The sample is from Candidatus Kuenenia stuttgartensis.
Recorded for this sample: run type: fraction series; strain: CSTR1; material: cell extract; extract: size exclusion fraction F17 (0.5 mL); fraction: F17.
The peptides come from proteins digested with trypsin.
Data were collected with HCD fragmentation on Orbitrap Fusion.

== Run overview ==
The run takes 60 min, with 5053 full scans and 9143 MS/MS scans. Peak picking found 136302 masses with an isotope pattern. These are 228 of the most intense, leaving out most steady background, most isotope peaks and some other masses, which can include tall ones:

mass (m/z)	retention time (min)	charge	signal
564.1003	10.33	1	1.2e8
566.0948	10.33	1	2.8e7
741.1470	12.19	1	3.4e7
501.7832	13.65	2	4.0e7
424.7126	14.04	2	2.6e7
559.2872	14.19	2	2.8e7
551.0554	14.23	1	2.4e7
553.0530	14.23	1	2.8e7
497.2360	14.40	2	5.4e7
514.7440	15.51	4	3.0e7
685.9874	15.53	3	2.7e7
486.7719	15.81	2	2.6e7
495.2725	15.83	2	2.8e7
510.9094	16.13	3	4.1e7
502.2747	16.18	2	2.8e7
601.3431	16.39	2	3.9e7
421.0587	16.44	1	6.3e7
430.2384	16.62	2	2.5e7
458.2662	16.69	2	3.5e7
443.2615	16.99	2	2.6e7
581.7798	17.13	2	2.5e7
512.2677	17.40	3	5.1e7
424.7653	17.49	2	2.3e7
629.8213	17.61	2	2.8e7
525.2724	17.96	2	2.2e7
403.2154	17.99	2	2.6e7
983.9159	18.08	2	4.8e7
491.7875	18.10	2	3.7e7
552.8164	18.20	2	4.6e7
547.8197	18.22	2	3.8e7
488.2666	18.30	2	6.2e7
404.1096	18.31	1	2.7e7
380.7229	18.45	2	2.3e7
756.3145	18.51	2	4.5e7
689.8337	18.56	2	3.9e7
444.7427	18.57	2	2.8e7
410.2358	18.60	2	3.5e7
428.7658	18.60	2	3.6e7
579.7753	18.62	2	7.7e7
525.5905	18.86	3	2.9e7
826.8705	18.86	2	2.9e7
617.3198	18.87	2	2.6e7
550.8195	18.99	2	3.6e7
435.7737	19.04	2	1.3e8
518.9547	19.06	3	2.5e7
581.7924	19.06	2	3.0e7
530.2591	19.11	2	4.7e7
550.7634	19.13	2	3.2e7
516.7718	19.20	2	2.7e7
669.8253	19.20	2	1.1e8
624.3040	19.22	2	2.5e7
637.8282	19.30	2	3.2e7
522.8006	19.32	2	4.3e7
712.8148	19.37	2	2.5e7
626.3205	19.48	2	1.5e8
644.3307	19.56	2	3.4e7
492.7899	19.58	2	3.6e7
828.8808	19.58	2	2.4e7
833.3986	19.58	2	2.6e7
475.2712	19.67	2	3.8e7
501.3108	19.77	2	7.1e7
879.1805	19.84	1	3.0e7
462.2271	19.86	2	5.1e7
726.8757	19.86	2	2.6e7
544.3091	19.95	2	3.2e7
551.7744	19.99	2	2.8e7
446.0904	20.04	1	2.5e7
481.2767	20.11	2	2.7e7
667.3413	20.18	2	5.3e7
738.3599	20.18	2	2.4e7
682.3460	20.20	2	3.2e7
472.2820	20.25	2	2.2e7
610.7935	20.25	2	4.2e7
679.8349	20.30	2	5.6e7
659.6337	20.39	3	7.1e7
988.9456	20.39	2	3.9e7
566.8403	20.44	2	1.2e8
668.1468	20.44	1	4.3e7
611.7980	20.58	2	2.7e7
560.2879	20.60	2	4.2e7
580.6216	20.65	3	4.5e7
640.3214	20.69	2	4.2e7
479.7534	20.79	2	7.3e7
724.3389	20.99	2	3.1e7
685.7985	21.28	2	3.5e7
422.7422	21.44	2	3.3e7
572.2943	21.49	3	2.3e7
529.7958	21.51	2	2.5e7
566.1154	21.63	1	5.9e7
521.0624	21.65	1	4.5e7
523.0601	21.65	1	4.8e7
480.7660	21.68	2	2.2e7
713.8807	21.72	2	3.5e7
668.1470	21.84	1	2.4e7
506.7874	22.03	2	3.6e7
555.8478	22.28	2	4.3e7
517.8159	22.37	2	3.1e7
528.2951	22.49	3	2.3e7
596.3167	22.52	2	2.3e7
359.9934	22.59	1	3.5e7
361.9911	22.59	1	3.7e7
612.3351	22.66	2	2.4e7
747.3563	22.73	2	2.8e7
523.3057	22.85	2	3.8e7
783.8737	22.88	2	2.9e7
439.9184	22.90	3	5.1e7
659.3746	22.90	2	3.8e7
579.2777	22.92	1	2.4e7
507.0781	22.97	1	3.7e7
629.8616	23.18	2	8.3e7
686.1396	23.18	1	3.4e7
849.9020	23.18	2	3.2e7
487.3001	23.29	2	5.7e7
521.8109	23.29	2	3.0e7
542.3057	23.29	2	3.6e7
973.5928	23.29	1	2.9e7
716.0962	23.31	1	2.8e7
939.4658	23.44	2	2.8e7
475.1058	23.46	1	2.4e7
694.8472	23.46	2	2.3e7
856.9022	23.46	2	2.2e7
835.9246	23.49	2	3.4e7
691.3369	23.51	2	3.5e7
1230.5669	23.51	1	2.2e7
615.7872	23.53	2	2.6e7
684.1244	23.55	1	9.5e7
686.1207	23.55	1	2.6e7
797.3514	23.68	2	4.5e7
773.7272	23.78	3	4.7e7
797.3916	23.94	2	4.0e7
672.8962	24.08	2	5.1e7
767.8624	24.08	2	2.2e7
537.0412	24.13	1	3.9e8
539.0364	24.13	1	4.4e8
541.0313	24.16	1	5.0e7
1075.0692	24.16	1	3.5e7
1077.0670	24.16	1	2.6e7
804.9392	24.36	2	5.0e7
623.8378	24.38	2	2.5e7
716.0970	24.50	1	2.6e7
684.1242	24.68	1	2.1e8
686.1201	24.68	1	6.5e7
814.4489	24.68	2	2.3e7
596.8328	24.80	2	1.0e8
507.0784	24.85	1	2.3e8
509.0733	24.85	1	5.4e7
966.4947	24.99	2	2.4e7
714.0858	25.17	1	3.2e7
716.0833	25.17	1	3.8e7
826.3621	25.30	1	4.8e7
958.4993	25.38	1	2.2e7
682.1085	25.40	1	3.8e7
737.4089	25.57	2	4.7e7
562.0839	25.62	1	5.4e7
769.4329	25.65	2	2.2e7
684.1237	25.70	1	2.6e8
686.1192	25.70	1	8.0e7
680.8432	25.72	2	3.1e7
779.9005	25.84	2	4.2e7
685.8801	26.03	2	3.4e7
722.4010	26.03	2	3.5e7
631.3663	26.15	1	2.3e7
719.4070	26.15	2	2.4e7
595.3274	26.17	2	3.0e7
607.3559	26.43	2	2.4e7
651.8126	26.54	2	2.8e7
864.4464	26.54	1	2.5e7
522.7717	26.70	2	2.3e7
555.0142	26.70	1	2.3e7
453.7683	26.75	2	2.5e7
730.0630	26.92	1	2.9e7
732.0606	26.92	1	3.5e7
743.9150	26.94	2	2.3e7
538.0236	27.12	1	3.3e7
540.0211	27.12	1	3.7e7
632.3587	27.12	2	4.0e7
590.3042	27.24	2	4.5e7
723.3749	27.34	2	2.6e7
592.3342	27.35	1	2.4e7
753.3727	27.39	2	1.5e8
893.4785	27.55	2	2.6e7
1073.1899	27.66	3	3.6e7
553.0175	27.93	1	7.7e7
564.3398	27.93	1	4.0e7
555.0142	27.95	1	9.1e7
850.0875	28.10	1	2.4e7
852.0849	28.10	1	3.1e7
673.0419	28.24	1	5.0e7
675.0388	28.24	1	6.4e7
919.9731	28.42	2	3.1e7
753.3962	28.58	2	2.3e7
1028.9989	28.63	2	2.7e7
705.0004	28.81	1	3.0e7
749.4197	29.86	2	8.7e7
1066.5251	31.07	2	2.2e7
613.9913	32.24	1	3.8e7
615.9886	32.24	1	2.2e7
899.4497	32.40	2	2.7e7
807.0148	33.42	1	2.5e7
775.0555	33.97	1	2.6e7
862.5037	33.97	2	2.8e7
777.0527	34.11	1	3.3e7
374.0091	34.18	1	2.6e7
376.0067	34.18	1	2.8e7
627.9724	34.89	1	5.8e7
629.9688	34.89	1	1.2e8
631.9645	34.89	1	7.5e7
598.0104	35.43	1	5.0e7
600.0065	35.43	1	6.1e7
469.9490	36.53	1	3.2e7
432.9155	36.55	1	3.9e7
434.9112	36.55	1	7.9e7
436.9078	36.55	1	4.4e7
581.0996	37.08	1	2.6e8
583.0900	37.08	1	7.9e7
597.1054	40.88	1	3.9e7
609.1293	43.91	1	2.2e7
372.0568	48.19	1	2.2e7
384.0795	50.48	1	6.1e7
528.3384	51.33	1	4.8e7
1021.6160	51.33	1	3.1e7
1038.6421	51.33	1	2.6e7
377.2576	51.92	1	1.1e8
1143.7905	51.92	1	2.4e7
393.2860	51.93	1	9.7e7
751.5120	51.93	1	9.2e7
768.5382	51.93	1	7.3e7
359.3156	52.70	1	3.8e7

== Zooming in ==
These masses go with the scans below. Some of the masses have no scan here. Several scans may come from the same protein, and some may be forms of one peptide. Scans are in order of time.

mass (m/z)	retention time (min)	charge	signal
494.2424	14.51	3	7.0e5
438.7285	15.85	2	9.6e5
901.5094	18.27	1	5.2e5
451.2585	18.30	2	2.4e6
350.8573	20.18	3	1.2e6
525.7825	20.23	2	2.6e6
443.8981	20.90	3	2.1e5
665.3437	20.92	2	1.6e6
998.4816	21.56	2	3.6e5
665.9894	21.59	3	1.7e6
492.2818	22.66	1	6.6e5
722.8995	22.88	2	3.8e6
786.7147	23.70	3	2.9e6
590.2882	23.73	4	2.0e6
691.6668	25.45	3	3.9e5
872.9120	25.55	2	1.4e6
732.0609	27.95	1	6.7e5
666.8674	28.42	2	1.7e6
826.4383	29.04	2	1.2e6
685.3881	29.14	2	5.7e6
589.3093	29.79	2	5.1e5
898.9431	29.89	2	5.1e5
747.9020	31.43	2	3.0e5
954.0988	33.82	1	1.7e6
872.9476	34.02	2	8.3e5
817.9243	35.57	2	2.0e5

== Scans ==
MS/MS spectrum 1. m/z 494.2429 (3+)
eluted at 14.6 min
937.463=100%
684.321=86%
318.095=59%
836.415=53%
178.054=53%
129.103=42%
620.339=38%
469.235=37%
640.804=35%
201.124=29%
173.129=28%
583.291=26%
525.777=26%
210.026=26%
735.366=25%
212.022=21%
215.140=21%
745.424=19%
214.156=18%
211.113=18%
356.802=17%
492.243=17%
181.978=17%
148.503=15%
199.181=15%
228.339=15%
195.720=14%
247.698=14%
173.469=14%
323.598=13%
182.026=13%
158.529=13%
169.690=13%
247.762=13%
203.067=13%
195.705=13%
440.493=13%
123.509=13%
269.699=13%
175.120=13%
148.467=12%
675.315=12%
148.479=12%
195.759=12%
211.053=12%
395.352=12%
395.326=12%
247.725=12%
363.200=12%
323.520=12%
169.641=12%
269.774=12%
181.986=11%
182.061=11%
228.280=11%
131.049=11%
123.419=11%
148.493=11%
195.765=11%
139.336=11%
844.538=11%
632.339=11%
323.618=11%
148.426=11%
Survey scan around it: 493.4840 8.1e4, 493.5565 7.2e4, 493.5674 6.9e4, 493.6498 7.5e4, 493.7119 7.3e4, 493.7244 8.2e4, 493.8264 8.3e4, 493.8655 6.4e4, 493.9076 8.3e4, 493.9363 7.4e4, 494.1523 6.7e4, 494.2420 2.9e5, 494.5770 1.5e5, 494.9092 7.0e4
What each peak is: 173.129 = a2+; 175.120 = y1+; 201.124 = b2+; 203.067 = SD internal; 215.140 = IT internal; 318.095 = SDD internal; 363.200 = y3+; 469.235 = y8++; 492.243 = y4+; 525.777 = y9++; 583.291 = y10++; 620.339 = y5+; 640.804 = y11++; 675.315 = y12-H2O++; 684.321 = y12++; 735.366 = y6+; 836.415 = y7+; 937.463 = y8+
Sequence: LSDDITTDKETSR - 0.99

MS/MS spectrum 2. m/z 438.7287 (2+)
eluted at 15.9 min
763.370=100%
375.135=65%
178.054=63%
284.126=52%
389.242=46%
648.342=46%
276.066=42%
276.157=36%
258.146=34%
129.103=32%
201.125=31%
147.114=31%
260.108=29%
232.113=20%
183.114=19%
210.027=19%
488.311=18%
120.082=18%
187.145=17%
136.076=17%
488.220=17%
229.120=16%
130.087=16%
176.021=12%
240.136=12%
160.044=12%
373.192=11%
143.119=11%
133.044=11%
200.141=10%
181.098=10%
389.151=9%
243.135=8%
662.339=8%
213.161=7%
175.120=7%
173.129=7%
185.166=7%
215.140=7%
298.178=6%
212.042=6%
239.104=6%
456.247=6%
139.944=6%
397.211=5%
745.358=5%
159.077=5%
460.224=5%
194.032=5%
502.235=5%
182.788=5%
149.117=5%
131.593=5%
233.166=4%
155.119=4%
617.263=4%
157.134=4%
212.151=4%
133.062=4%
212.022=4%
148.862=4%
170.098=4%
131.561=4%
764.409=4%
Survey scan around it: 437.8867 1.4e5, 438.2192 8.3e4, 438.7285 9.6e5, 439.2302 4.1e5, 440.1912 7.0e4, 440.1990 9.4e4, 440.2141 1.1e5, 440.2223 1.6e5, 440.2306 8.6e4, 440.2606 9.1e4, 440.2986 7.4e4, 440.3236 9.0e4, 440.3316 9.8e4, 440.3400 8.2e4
What each peak is: 129.103 = y1-H2O+; 130.087 = y1-NH3+; 133.044 = immonium C(cam); 147.114 = y1+; 201.125 = a2+; 229.120 = b2+; 258.146 = y2-H2O+; 276.157 = y2+; 373.192 = C[+57.0215]VI internal; 375.135 = DC[+57.0215]V internal; 389.151 = b3+; 389.242 = y3+; 460.224 = a4+; 488.220 = b4+; 488.311 = y4+; 502.235 = C[+57.0215]VIE internal; 648.342 = y5+; 745.358 = y6-H2O+; 763.370 = y6+
Sequence: IDC[+57.0215]VIEK - 0.99

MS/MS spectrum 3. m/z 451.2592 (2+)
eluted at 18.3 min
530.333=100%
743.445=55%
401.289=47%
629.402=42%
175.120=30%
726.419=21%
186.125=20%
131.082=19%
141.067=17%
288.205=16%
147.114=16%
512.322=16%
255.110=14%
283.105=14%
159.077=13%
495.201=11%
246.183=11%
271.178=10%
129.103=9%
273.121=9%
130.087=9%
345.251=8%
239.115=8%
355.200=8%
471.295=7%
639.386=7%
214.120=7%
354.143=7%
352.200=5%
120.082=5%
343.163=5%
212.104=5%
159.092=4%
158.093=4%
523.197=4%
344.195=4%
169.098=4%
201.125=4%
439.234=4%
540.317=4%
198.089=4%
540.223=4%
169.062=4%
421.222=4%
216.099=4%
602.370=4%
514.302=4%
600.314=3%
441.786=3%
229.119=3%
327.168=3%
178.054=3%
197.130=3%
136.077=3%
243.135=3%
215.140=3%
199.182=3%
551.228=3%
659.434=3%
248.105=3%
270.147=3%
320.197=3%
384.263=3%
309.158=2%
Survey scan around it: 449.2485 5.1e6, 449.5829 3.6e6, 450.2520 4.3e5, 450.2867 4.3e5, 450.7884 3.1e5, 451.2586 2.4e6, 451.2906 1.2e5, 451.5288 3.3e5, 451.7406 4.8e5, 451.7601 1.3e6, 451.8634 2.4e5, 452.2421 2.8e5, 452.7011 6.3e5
What each peak is: 131.082 = a2+; 141.067 = b2-H2O+; 158.093 = y1-NH3+; 159.077 = b2+; 175.120 = y1+; 186.125 = NV-CO internal; 198.089 = TN-H2O internal; 201.125 = VE-CO internal; 214.120 = NV internal; 215.140 = EI-CO internal; 216.099 = TN internal; 229.119 = VE internal; 243.135 = EI internal; 255.110 = b3-H2O+; 271.178 = y2-NH3+; 273.121 = b3+; 288.205 = y2+; 343.163 = NVE internal; 384.263 = y3-NH3+; 401.289 = y3+; 512.322 = y4-H2O+; 530.333 = y4+; 629.402 = y5+; 726.419 = y6-NH3+; 743.445 = y6+
Sequence: GTNVEILR - 0.99

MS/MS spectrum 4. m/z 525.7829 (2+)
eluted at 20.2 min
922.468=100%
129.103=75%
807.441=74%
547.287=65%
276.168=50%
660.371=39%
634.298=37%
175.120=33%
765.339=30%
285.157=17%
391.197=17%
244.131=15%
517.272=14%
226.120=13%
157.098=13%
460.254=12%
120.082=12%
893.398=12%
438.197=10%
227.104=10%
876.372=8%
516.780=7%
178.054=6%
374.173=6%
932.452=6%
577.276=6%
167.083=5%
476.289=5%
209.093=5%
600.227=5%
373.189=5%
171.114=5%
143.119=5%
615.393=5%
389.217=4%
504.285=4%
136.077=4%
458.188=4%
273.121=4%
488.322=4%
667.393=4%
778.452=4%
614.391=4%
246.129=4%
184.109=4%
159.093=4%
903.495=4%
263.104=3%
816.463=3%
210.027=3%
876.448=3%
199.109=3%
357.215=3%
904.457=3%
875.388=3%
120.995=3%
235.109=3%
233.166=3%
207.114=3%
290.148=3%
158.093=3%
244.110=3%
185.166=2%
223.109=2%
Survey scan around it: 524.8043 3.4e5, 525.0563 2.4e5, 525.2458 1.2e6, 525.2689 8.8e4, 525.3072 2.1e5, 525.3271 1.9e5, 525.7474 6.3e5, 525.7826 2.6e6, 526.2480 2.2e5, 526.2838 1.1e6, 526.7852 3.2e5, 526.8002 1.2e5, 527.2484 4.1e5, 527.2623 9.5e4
What each peak is: 120.082 = immonium F; 143.119 = AV-CO internal; 158.093 = y1-NH3+; 171.114 = AV internal; 175.120 = y1+; 226.120 = b2-H2O+; 227.104 = b2-NH3+; 235.109 = DF-CO internal; 244.131 = b2+; 263.104 = DF internal; 273.121 = y2-NH3+; 290.148 = y2+; 373.189 = b3-H2O+; 374.173 = b3-NH3+; 389.217 = y3+; 391.197 = b3+; 460.254 = y4+; 476.289 = a4+; 504.285 = b4+; 516.780 = prec-H2O++; 517.272 = prec-NH3++; 547.287 = y5+; 660.371 = y6+; 807.441 = y7+; 876.448 = b8+; 904.457 = y8-H2O+; 922.468 = y8+
Sequence: KDFLSAVDR - 0.99

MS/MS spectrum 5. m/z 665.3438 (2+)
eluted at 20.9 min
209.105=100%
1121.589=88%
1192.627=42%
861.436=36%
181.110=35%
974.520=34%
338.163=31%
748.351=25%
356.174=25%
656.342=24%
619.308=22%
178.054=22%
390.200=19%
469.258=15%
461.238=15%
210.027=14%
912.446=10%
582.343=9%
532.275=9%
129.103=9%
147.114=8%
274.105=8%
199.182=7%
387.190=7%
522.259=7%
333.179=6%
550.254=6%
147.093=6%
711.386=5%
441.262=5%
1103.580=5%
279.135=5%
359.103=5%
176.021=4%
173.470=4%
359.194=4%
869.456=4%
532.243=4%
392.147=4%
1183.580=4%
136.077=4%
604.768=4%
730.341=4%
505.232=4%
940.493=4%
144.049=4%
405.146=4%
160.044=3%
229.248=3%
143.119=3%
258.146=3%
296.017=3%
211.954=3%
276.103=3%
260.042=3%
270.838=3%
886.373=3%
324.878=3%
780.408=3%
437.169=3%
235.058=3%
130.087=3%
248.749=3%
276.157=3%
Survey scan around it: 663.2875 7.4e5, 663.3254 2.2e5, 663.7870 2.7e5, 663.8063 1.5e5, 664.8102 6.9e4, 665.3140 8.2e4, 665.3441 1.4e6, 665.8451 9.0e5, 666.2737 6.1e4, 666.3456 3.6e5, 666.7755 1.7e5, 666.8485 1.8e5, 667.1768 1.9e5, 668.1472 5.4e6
What each peak is: 129.103 = y1-H2O+; 130.087 = y1-NH3+; 147.114 = y1+; 181.110 = a2+; 209.105 = b2+; 258.146 = y2-H2O+; 276.157 = y2+; 333.179 = y3+; 338.163 = b3-H2O+; 356.174 = b3+; 390.200 = y4+; 441.262 = a4+; 461.238 = y5+; 469.258 = b4+; 532.275 = y6+; 582.343 = b5+; 619.308 = y7+; 656.342 = prec-H2O++; 711.386 = b6+; 730.341 = y8-H2O+; 748.351 = y8+; 780.408 = b7-H2O+; 861.436 = y9+; 869.456 = b8+; 940.493 = b9+; 974.520 = y10+; 1103.580 = y11-H2O+; 1121.589 = y11+; 1183.580 = b12+; 1192.627 = y12+
Sequence: HAFLLESAAGGEK - 0.99

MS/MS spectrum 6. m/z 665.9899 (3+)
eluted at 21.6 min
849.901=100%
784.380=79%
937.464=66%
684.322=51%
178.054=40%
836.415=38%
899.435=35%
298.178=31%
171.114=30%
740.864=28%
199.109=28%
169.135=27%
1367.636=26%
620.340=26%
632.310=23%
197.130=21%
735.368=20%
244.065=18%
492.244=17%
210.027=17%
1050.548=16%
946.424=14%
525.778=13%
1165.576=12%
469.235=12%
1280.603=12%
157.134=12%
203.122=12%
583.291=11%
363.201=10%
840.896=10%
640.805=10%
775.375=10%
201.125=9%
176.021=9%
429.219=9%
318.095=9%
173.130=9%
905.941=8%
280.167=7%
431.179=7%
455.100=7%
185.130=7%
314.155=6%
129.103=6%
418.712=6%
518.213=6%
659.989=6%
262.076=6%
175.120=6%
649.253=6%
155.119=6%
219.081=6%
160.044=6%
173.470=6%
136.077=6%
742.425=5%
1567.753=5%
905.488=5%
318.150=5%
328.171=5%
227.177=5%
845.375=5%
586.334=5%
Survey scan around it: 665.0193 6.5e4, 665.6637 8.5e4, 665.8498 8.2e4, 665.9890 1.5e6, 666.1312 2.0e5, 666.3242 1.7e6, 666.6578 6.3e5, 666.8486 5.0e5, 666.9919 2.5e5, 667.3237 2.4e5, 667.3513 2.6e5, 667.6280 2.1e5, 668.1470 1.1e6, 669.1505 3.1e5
Against scan 1, the neutral mass is about 515.24 Da heavier. The peaks in common include that scan's y6+, y7+, y8+, y8++, y9++, y10++, y11++ and y12++.
What each peak is: 169.135 = PV-CO internal; 171.114 = a2+; 173.130 = SL-CO internal; 175.120 = y1+; 197.130 = PV internal; 199.109 = b2+; 201.125 = SL internal; 219.081 = MS internal; 280.167 = b3-H2O+; 298.178 = b3+; 318.095 = SDD internal; 318.150 = VMS internal; 328.171 = PVM internal; 363.201 = y3+; 418.712 = y7++; 429.219 = b4+; 431.179 = LSDD internal; 469.235 = y8++; 492.244 = y4+; 525.778 = y9++; 583.291 = y10++; 620.340 = y5+; 632.310 = y17+++; 640.805 = y11++; 659.989 = prec-H2O+++; 684.322 = y12++; 735.368 = y6+; 740.864 = y13++; 775.375 = y14-H2O++; 784.380 = y14++; 836.415 = y7+; 840.896 = y15-H2O++; 849.901 = y15++; 899.435 = y16++; 937.464 = y8+; 946.424 = b9+; 1050.548 = y9+; 1165.576 = y10+; 1280.603 = y11+; 1367.636 = y12+; 1567.753 = y14+
Sequence: TPVMSLSDDITTDKETSR - 0.99

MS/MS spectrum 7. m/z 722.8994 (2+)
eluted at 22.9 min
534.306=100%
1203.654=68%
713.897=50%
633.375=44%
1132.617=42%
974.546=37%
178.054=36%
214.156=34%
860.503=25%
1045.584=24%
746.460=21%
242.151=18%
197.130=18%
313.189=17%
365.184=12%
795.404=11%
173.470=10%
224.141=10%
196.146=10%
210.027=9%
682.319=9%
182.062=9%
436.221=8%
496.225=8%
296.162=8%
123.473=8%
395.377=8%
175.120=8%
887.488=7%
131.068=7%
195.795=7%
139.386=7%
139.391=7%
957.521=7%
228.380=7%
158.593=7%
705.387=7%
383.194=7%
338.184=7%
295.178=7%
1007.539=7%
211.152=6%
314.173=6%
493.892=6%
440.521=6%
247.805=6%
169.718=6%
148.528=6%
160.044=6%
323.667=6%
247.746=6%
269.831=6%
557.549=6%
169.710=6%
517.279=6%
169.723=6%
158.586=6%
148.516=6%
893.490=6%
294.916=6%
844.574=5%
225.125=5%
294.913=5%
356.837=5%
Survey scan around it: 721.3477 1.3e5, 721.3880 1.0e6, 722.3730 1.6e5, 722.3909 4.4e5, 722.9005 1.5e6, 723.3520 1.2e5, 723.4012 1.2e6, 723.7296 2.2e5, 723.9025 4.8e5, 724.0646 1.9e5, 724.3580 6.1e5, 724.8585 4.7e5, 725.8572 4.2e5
What each peak is: 175.120 = y1+; 197.130 = VP internal; 214.156 = a2+; 224.141 = b2-H2O+; 225.125 = b2-NH3+; 242.151 = b2+; 295.178 = b3-H2O+; 296.162 = b3-NH3+; 313.189 = b3+; 338.184 = y2+; 383.194 = b4-NH3+; 517.279 = y4-NH3+; 534.306 = y4+; 633.375 = y5+; 682.319 = b7-NH3+; 713.897 = prec-H2O++; 746.460 = y6+; 795.404 = b8-NH3+; 860.503 = y7+; 893.490 = b9-H2O+; 957.521 = y8-NH3+; 974.546 = y8+; 1045.584 = y9+; 1132.617 = y10+; 1203.654 = y11+
Sequence: QLASANNIVPVYR - 0.99

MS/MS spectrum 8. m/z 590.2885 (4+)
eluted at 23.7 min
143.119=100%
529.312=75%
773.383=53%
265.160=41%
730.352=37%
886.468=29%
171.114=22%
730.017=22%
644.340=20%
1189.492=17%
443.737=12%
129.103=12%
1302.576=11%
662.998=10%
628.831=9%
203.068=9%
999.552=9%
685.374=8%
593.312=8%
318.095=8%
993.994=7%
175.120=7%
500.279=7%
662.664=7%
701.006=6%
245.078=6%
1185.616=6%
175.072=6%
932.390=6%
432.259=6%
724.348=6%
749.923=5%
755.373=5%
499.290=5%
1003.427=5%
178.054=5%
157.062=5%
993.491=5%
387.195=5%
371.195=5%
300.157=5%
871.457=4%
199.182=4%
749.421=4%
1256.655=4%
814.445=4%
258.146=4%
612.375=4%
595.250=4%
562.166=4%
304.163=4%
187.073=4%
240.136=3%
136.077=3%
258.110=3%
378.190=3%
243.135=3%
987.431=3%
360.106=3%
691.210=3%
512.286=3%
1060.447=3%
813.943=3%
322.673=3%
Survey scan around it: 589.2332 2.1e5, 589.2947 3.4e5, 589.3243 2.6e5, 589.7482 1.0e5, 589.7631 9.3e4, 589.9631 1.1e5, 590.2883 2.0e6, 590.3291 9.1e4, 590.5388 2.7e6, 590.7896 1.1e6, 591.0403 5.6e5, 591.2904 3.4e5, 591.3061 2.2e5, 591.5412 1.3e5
What each peak is: 143.119 = a2+; 171.114 = b2+; 175.072 = SD-CO internal; 175.120 = y1+; 187.073 = GE internal; 203.068 = SD internal; 240.136 = b3-H2O+; 243.135 = EL internal; 245.078 = DE internal; 258.110 = AGE internal; 258.146 = b3+; 265.160 = y4++; 300.157 = GEL internal; 304.163 = y2+; 318.095 = SDD internal; 322.673 = y5++; 360.106 = DDE internal; 371.195 = LAGE internal; 378.190 = y6-H2O++; 387.195 = y6++; 432.259 = y3+; 443.737 = y7++; 500.279 = y8++; 512.286 = y4-NH3+; 529.312 = y4+; 593.312 = y10++; 628.831 = y11++; 644.340 = y5+; 662.664 = y17+++; 662.998 = y17+++ 13C; 685.374 = y12++; 701.006 = y18+++; 730.017 = y19+++; 730.352 = y19+++ 13C; 749.421 = y13++; 749.923 = y13++ 13C; 755.373 = y6-H2O+; 773.383 = y6+; 813.943 = y14++; 814.445 = y14++ 13C; 871.457 = y15++; 886.468 = y7+; 993.491 = y17++; 993.994 = y17++ 13C; 999.552 = y8+; 1185.616 = y10+; 1256.655 = y11+
Sequence: GLSDDEDEKLAGELIEDPKER - 0.99

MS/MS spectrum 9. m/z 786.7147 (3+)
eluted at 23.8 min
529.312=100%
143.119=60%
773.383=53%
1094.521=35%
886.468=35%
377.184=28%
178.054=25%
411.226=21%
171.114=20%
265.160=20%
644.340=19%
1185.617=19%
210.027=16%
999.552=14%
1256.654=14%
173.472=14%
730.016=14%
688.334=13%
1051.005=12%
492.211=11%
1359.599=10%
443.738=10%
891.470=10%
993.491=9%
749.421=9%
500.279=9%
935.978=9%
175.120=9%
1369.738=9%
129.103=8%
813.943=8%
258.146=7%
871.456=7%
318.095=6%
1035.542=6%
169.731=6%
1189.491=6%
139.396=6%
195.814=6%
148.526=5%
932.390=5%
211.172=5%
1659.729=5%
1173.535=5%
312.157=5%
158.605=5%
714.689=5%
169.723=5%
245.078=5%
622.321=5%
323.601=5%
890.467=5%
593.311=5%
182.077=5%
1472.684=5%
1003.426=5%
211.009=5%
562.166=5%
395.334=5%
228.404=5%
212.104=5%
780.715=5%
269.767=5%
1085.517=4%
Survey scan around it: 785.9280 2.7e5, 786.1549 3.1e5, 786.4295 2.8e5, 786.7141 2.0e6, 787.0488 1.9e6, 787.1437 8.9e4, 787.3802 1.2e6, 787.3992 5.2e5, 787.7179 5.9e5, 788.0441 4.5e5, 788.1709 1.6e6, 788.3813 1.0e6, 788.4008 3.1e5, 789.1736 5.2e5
The same neutral mass as scan 8, at another charge and at about the same time. Shared peaks include scan 8's y10+, y10++, y11+, y13++, y14++, y15++, y17++ and y19+++.
What each peak is: 143.119 = a2+; 171.114 = b2+; 175.120 = y1+; 245.078 = DE internal; 258.146 = b3+; 265.160 = y4++; 318.095 = SDD internal; 443.738 = y7++; 500.279 = y8++; 529.312 = y4+; 593.311 = y10++; 644.340 = y5+; 730.016 = y19+++; 749.421 = y13++; 773.383 = y6+; 780.715 = prec-H2O+++; 813.943 = y14++; 871.456 = y15++; 886.468 = y7+; 935.978 = y16++; 993.491 = y17++; 999.552 = y8+; 1051.005 = y18++; 1085.517 = y19-H2O++; 1094.521 = y19++; 1173.535 = b11+; 1185.617 = y10+; 1256.654 = y11+; 1359.599 = b13+; 1369.738 = y12+; 1472.684 = b14+
Sequence: GLSDDEDEKLAGELIEDPKER - 0.99

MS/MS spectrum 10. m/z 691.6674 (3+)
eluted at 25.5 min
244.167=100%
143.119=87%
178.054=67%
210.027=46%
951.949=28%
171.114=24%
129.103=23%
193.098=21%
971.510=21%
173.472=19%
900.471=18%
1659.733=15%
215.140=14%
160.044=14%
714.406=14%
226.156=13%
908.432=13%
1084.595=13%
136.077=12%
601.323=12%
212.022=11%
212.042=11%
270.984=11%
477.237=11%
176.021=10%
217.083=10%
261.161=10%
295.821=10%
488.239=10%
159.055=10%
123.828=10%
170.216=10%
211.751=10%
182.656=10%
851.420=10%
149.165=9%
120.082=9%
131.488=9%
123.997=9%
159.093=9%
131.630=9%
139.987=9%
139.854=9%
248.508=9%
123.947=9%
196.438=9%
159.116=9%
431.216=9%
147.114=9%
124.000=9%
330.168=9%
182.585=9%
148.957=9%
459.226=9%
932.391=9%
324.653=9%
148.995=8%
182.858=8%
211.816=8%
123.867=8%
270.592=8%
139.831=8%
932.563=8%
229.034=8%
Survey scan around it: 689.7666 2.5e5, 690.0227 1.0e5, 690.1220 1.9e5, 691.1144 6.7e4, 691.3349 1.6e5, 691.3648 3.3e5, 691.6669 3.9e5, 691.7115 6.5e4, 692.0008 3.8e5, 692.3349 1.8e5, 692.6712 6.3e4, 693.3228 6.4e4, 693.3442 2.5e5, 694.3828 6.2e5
Compared with scan 9, this peptide measures about 285.14 Da lighter. Shared peaks include scan 9's b2+. Moved by the same mass: scan 9's y4+ to 244.167 (y2+ here), y6+ to 488.239 (y4+ here), y7+ to 601.323 (y5+ here), y8+ to 714.406 (y6+ here), y10+ to 900.471 (y8+ here).
What each peak is: 129.103 = y1-H2O+; 143.119 = a2+; 147.114 = y1+; 171.114 = b2+; 226.156 = y2-H2O+; 244.167 = y2+; 488.239 = y4+; 601.323 = y5+; 714.406 = y6+; 900.471 = y8+; 908.432 = y16++; 951.949 = y17++; 971.510 = y9+; 1084.595 = y10+
Sequence: GLSDDEDEKLAGELIEDPK - 0.99

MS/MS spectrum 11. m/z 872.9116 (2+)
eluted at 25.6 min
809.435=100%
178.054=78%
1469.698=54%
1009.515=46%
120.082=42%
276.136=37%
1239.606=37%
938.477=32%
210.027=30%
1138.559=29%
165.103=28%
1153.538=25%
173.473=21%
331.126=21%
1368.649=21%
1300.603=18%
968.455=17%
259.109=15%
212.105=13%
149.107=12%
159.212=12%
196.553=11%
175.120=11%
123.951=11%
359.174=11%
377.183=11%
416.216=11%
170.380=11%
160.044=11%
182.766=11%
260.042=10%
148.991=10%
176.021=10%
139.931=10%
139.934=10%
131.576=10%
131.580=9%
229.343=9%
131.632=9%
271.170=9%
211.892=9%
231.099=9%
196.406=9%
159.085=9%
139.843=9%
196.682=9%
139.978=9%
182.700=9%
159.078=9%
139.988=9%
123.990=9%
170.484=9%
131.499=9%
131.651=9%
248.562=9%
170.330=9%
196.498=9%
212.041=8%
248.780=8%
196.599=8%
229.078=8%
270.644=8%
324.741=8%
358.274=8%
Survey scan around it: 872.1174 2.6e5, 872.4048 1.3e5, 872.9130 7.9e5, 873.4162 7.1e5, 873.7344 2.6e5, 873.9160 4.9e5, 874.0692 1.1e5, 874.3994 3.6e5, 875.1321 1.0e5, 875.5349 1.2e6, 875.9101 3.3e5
What each peak is: 120.082 = immonium F; 175.120 = y1+; 231.099 = TE internal; 259.109 = b2-NH3+; 276.136 = b2+; 359.174 = b3-H2O+; 377.183 = b3+; 809.435 = y6+; 938.477 = y7+; 1009.515 = y8+; 1138.559 = y9+; 1239.606 = y10+; 1368.649 = y11+; 1469.698 = y12+
Sequence: FQTETEAEPFNIYR - 0.99

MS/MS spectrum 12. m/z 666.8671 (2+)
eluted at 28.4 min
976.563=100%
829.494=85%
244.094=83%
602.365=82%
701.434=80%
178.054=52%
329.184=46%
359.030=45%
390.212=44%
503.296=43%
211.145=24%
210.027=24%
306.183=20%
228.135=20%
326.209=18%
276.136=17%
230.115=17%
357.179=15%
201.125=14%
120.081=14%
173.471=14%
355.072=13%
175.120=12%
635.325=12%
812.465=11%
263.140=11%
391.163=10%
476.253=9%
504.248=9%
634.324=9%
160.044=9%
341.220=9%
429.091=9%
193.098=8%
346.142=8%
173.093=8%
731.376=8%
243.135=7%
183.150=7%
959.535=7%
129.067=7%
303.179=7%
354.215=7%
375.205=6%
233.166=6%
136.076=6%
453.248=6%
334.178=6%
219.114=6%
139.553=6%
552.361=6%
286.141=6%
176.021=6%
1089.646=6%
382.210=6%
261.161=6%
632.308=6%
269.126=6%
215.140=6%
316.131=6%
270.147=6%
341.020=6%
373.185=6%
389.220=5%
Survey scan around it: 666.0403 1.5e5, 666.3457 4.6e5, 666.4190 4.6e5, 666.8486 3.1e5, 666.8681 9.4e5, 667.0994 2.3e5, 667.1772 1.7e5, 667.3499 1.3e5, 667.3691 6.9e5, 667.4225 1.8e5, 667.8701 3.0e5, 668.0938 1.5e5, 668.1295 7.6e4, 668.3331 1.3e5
What each peak is: 120.081 = immonium F; 129.067 = b2+; 175.120 = y1+; 201.125 = IS internal; 228.135 = QV internal; 233.166 = IF-CO internal; 244.094 = b3+; 261.161 = IF internal; 276.136 = FQ internal; 286.141 = GDI internal; 303.179 = y2+; 329.184 = a4+; 357.179 = b4+; 373.185 = y3-NH3+; 375.205 = FQV internal; 389.220 = IFQ internal; 390.212 = y3+; 476.253 = a5+; 503.296 = y4+; 504.248 = b5+; 602.365 = y5+; 632.308 = b6+; 701.434 = y6+; 731.376 = b7+; 812.465 = y7-NH3+; 829.494 = y7+; 959.535 = y8-NH3+; 976.563 = y8+; 1089.646 = y9+
Sequence: AGDIFQVVISQR - 0.99

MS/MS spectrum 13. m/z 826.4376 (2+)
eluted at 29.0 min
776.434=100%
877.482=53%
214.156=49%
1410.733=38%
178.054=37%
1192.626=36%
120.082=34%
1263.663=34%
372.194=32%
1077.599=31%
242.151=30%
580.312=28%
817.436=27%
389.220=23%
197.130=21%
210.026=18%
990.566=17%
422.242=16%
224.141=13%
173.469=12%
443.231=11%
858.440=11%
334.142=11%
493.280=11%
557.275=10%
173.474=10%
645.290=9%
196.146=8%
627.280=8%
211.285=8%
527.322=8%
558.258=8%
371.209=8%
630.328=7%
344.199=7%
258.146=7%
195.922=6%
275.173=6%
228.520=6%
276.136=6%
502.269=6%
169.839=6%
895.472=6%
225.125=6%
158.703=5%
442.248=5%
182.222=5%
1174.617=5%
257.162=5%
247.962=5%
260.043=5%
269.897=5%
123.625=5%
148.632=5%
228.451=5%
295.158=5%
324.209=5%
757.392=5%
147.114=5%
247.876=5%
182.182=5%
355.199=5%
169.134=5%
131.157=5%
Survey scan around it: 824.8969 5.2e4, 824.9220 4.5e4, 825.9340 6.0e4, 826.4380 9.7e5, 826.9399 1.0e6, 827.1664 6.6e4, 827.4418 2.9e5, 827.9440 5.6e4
What each peak is: 120.082 = immonium F; 147.114 = y1+; 169.134 = PV-CO internal; 197.130 = PV internal; 214.156 = a2+; 224.141 = b2-H2O+; 225.125 = b2-NH3+; 242.151 = b2+; 257.162 = y2-H2O+; 258.146 = y2-NH3+; 275.173 = y2+; 276.136 = FQ internal; 334.142 = FAD internal; 355.199 = PVSA internal; 371.209 = b3-H2O+; 372.194 = b3-NH3+; 389.220 = b3+; 422.242 = y3+; 442.248 = b4-H2O+; 443.231 = b4-NH3+; 493.280 = y4+; 502.269 = PVSAF internal; 557.275 = b5-H2O+; 558.258 = b5-NH3+; 580.312 = y5+; 630.328 = PVSAFQ internal; 645.290 = b6-NH3+; 757.392 = b7-H2O+; 776.434 = y7+; 817.436 = prec-H2O++; 858.440 = b8-H2O+; 877.482 = y8+; 990.566 = y9+; 1077.599 = y10+; 1174.617 = y11-H2O+; 1192.626 = y11+; 1263.663 = y12+; 1410.733 = y13+
Sequence: QLFADSLTPVSAFQK - 0.99

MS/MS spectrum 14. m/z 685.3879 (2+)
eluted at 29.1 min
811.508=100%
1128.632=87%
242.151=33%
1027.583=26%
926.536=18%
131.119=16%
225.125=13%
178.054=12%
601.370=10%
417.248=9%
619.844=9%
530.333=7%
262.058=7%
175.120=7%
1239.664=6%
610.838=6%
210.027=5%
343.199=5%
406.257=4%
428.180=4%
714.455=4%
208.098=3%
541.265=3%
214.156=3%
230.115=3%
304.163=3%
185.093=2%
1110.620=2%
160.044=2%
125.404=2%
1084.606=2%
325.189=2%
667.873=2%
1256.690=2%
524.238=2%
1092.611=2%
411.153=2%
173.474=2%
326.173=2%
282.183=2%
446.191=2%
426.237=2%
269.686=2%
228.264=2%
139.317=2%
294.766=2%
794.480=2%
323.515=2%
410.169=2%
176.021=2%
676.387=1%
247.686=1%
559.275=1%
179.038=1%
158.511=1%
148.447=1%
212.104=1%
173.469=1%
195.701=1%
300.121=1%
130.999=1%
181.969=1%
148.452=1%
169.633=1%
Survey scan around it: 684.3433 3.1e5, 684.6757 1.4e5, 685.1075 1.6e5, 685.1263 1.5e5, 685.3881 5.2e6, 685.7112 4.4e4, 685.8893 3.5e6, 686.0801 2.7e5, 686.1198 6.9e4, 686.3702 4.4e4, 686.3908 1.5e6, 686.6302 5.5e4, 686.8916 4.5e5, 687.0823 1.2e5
What each peak is: 175.120 = y1+; 212.104 = QT-H2O internal; 214.156 = a2+; 225.125 = b2-NH3+; 230.115 = QT internal; 242.151 = b2+; 282.183 = PLA internal; 304.163 = y2+; 325.189 = b3-H2O+; 326.173 = b3-NH3+; 343.199 = b3+; 406.257 = y7++; 417.248 = y3+; 426.237 = b4-H2O+; 446.191 = QTTD internal; 530.333 = y4+; 541.265 = b5-H2O+; 559.275 = b5+; 601.370 = y5+; 619.844 = y11-H2O++; 676.387 = prec-H2O++; 714.455 = y6+; 794.480 = y7-NH3+; 811.508 = y7+; 926.536 = y8+; 1027.583 = y9+; 1110.620 = y10-H2O+; 1128.632 = y10+; 1239.664 = y11-NH3+; 1256.690 = y11+
Sequence: IQTTDPLAILER - 0.99

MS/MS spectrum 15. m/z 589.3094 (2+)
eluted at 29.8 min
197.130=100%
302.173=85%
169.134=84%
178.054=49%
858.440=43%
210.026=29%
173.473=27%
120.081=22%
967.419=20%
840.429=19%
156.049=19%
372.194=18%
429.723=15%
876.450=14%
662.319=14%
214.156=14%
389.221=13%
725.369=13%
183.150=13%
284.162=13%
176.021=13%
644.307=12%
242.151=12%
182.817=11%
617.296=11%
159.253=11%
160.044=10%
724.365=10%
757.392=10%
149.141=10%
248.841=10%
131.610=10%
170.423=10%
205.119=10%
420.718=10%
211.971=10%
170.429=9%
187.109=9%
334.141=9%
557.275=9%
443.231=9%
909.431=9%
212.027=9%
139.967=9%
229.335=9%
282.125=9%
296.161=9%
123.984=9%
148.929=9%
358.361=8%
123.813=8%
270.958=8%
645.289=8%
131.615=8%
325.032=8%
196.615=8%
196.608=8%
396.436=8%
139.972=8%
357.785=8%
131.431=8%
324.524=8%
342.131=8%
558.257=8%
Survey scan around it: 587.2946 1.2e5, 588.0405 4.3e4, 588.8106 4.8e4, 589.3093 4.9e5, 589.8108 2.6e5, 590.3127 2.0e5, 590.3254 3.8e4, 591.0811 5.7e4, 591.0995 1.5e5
Relative to scan 13, this peptide measures about 474.26 Da lighter. Recurring here: that scan's b2+ and b3+. Shifted by that mass: that scan's y7+ to 302.173 (y3+ here).
What each peak is: 120.081 = immonium F; 187.109 = y2-H2O+; 205.119 = y2+; 214.156 = a2+; 242.151 = b2+; 284.162 = y3-H2O+; 302.173 = y3+; 334.141 = FAD internal; 372.194 = b3-NH3+; 389.221 = b3+; 443.231 = b4-NH3+; 557.275 = b5-H2O+; 558.257 = b5-NH3+; 644.307 = b6-H2O+; 645.289 = b6-NH3+; 662.319 = b6+; 757.392 = b7-H2O+; 858.440 = b8-H2O+; 876.450 = b8+
Sequence: QLFADSLTPVS - 0.99

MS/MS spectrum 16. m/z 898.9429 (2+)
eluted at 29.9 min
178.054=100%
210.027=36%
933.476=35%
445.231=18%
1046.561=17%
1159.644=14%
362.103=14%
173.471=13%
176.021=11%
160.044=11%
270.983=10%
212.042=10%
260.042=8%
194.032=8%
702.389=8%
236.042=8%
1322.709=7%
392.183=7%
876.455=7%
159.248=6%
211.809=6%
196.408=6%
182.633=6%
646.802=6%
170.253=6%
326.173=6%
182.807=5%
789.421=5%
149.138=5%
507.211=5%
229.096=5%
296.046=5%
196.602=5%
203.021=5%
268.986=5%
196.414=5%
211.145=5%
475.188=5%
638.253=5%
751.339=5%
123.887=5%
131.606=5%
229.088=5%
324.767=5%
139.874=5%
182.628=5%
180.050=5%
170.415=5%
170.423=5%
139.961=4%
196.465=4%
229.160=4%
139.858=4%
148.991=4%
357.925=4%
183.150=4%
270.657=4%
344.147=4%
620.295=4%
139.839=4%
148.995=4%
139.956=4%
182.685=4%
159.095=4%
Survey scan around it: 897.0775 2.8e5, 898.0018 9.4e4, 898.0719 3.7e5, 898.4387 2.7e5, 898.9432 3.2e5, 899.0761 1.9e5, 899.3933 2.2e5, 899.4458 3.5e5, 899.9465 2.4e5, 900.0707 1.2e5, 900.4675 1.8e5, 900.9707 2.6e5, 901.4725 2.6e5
What each peak is: 326.173 = PEV internal; 344.147 = DDL internal; 362.103 = b3+; 392.183 = DLY internal; 475.188 = b4+; 507.211 = DDLY internal; 638.253 = b5+; 702.389 = y6+; 751.339 = b6+; 789.421 = y7+; 876.455 = y8+; 933.476 = y9+; 1046.561 = y10+; 1159.644 = y11+; 1322.709 = y12+
Sequence: MDDLYLIGSSPEVMVK - 0.99

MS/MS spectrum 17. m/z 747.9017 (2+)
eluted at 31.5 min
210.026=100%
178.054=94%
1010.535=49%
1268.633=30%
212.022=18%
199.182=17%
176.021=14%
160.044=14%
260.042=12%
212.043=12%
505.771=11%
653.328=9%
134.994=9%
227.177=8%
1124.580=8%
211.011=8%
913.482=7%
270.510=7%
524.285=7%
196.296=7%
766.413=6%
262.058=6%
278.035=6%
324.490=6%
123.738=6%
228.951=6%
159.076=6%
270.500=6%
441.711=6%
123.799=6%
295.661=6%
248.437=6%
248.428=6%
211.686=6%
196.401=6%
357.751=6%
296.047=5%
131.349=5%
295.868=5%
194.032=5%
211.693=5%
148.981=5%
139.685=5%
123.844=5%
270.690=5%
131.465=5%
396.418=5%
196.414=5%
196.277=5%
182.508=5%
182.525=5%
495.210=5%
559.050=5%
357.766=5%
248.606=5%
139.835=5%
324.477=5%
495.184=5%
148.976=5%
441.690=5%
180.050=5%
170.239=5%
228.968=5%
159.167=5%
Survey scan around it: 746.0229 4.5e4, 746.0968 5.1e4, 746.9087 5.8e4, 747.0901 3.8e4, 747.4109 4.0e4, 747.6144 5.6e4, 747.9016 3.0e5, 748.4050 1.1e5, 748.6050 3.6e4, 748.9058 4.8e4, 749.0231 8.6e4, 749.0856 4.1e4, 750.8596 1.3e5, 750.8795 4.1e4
What each peak is: 199.182 = a2+; 227.177 = b2+; 505.771 = y8++; 524.285 = y4+; 653.328 = y5+; 766.413 = y6+; 913.482 = y7+; 1010.535 = y8+; 1124.580 = y9+; 1268.633 = y11+
Sequence: ILGSNPFLEFTTR - 0.99

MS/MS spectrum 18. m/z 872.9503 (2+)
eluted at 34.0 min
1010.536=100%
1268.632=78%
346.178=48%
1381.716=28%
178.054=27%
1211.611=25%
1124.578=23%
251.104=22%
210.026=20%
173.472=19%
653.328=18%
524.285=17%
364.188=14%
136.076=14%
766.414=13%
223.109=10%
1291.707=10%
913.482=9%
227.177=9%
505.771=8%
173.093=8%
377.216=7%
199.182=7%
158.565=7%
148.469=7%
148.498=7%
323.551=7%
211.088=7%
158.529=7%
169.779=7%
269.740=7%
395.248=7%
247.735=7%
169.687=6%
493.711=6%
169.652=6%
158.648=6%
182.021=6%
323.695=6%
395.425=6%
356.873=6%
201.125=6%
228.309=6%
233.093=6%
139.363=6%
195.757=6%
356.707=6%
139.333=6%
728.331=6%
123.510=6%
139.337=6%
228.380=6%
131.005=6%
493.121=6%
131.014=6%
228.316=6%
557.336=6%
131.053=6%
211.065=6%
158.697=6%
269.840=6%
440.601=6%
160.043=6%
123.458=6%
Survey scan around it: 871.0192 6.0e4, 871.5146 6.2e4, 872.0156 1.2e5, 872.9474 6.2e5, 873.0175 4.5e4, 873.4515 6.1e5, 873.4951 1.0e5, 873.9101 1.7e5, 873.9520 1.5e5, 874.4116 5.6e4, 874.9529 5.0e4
Against scan 17, this peptide measures about 250.10 Da heavier. Shared peaks include scan 17's y4+, y5+, y6+, y7+, y8+, y8++, y9+ and y11+.
What each peak is: 136.076 = immonium Y; 199.182 = IL-CO internal; 201.125 = SI internal; 223.109 = a2+; 227.177 = IL internal; 233.093 = b2-H2O+; 251.104 = b2+; 346.178 = b3-H2O+; 364.188 = b3+; 377.216 = y3+; 505.771 = y8++; 524.285 = y4+; 653.328 = y5+; 766.414 = y6+; 913.482 = y7+; 1010.536 = y8+; 1124.578 = y9+; 1211.611 = y10+; 1268.632 = y11+; 1381.716 = y12+
Sequence: YSILGSNPFLEFTTR - 0.99

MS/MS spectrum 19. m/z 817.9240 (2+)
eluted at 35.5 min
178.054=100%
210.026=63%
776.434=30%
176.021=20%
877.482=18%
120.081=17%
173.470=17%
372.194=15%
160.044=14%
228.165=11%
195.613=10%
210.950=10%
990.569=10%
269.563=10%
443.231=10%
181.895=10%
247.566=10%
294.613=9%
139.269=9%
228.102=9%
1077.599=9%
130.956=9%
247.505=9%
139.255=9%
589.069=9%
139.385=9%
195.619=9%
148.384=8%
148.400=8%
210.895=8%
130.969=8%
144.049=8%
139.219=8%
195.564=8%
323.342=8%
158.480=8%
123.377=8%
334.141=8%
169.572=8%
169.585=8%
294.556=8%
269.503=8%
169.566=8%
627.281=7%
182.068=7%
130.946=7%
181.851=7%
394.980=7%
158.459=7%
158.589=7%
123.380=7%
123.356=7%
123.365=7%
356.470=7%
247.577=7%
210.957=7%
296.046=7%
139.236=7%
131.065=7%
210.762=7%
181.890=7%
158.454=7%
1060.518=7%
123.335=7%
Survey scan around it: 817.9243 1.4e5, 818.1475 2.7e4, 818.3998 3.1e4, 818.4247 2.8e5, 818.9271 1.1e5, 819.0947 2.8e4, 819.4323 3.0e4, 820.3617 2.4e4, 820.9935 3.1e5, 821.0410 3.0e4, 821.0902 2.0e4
Relative to scan 13, the neutral mass is about 17.03 Da lighter. Recurring here: scan 13's y7+, y8+, y9+ and y10+. Shifted by that mass: scan 13's b3+ to 372.194.
What each peak is: 120.081 = immonium F; 372.194 = b3+; 443.231 = b4+; 627.281 = b6-H2O+; 776.434 = y7+; 877.482 = y8+; 990.569 = y9+; 1077.599 = y10+
Sequence: [-17.0265]-QLFADSLTPVSAFQK - 0.90

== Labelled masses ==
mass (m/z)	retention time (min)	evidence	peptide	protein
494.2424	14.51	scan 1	LSDDITTDKETSR	trpE
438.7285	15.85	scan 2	IDC[+57.0215]VIEK	trpE
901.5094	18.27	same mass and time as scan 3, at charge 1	GTNVEILR	trpE
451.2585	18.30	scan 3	GTNVEILR	trpE
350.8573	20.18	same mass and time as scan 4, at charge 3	KDFLSAVDR	trpE
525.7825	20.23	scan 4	KDFLSAVDR	trpE
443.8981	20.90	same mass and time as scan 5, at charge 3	HAFLLESAAGGEK	trpE
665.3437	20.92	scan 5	HAFLLESAAGGEK	trpE
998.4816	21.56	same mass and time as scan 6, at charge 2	TPVMSLSDDITTDKETSR	trpE
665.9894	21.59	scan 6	TPVMSLSDDITTDKETSR	trpE
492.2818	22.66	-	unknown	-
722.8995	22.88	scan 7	QLASANNIVPVYR	trpE
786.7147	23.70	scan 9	GLSDDEDEKLAGELIEDPKER	trpE
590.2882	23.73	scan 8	GLSDDEDEKLAGELIEDPKER	trpE
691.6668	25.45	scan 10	GLSDDEDEKLAGELIEDPK	trpE
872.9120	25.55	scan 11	FQTETEAEPFNIYR	trpE
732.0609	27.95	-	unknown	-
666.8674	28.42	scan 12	AGDIFQVVISQR	trpE
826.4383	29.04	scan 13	QLFADSLTPVSAFQK	trpE
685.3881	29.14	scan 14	IQTTDPLAILER	trpE
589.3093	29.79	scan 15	QLFADSLTPVS	trpE
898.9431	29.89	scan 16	MDDLYLIGSSPEVMVK	trpE
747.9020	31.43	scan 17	ILGSNPFLEFTTR	trpE
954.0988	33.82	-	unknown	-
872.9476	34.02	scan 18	YSILGSNPFLEFTTR	trpE
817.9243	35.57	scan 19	[-17.0265]-QLFADSLTPVSAFQK	trpE

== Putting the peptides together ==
- Scans 1, 2, 3, 4, 5, 6, 7, 8, 9, 10, 11, 12, 13, 14, 15, 16, 17, 18 and 19: 17 peptides of Anthranilate synthase component 1 (trpE, A0A6G7GKW9, Kuenenia stuttgartiensis). These scans cover residues 13-40, 46-58, 62-84, 92-103, 193-199, 202-219, 228-236, 243-268, 284-299 and 317-337 of its 495 residues.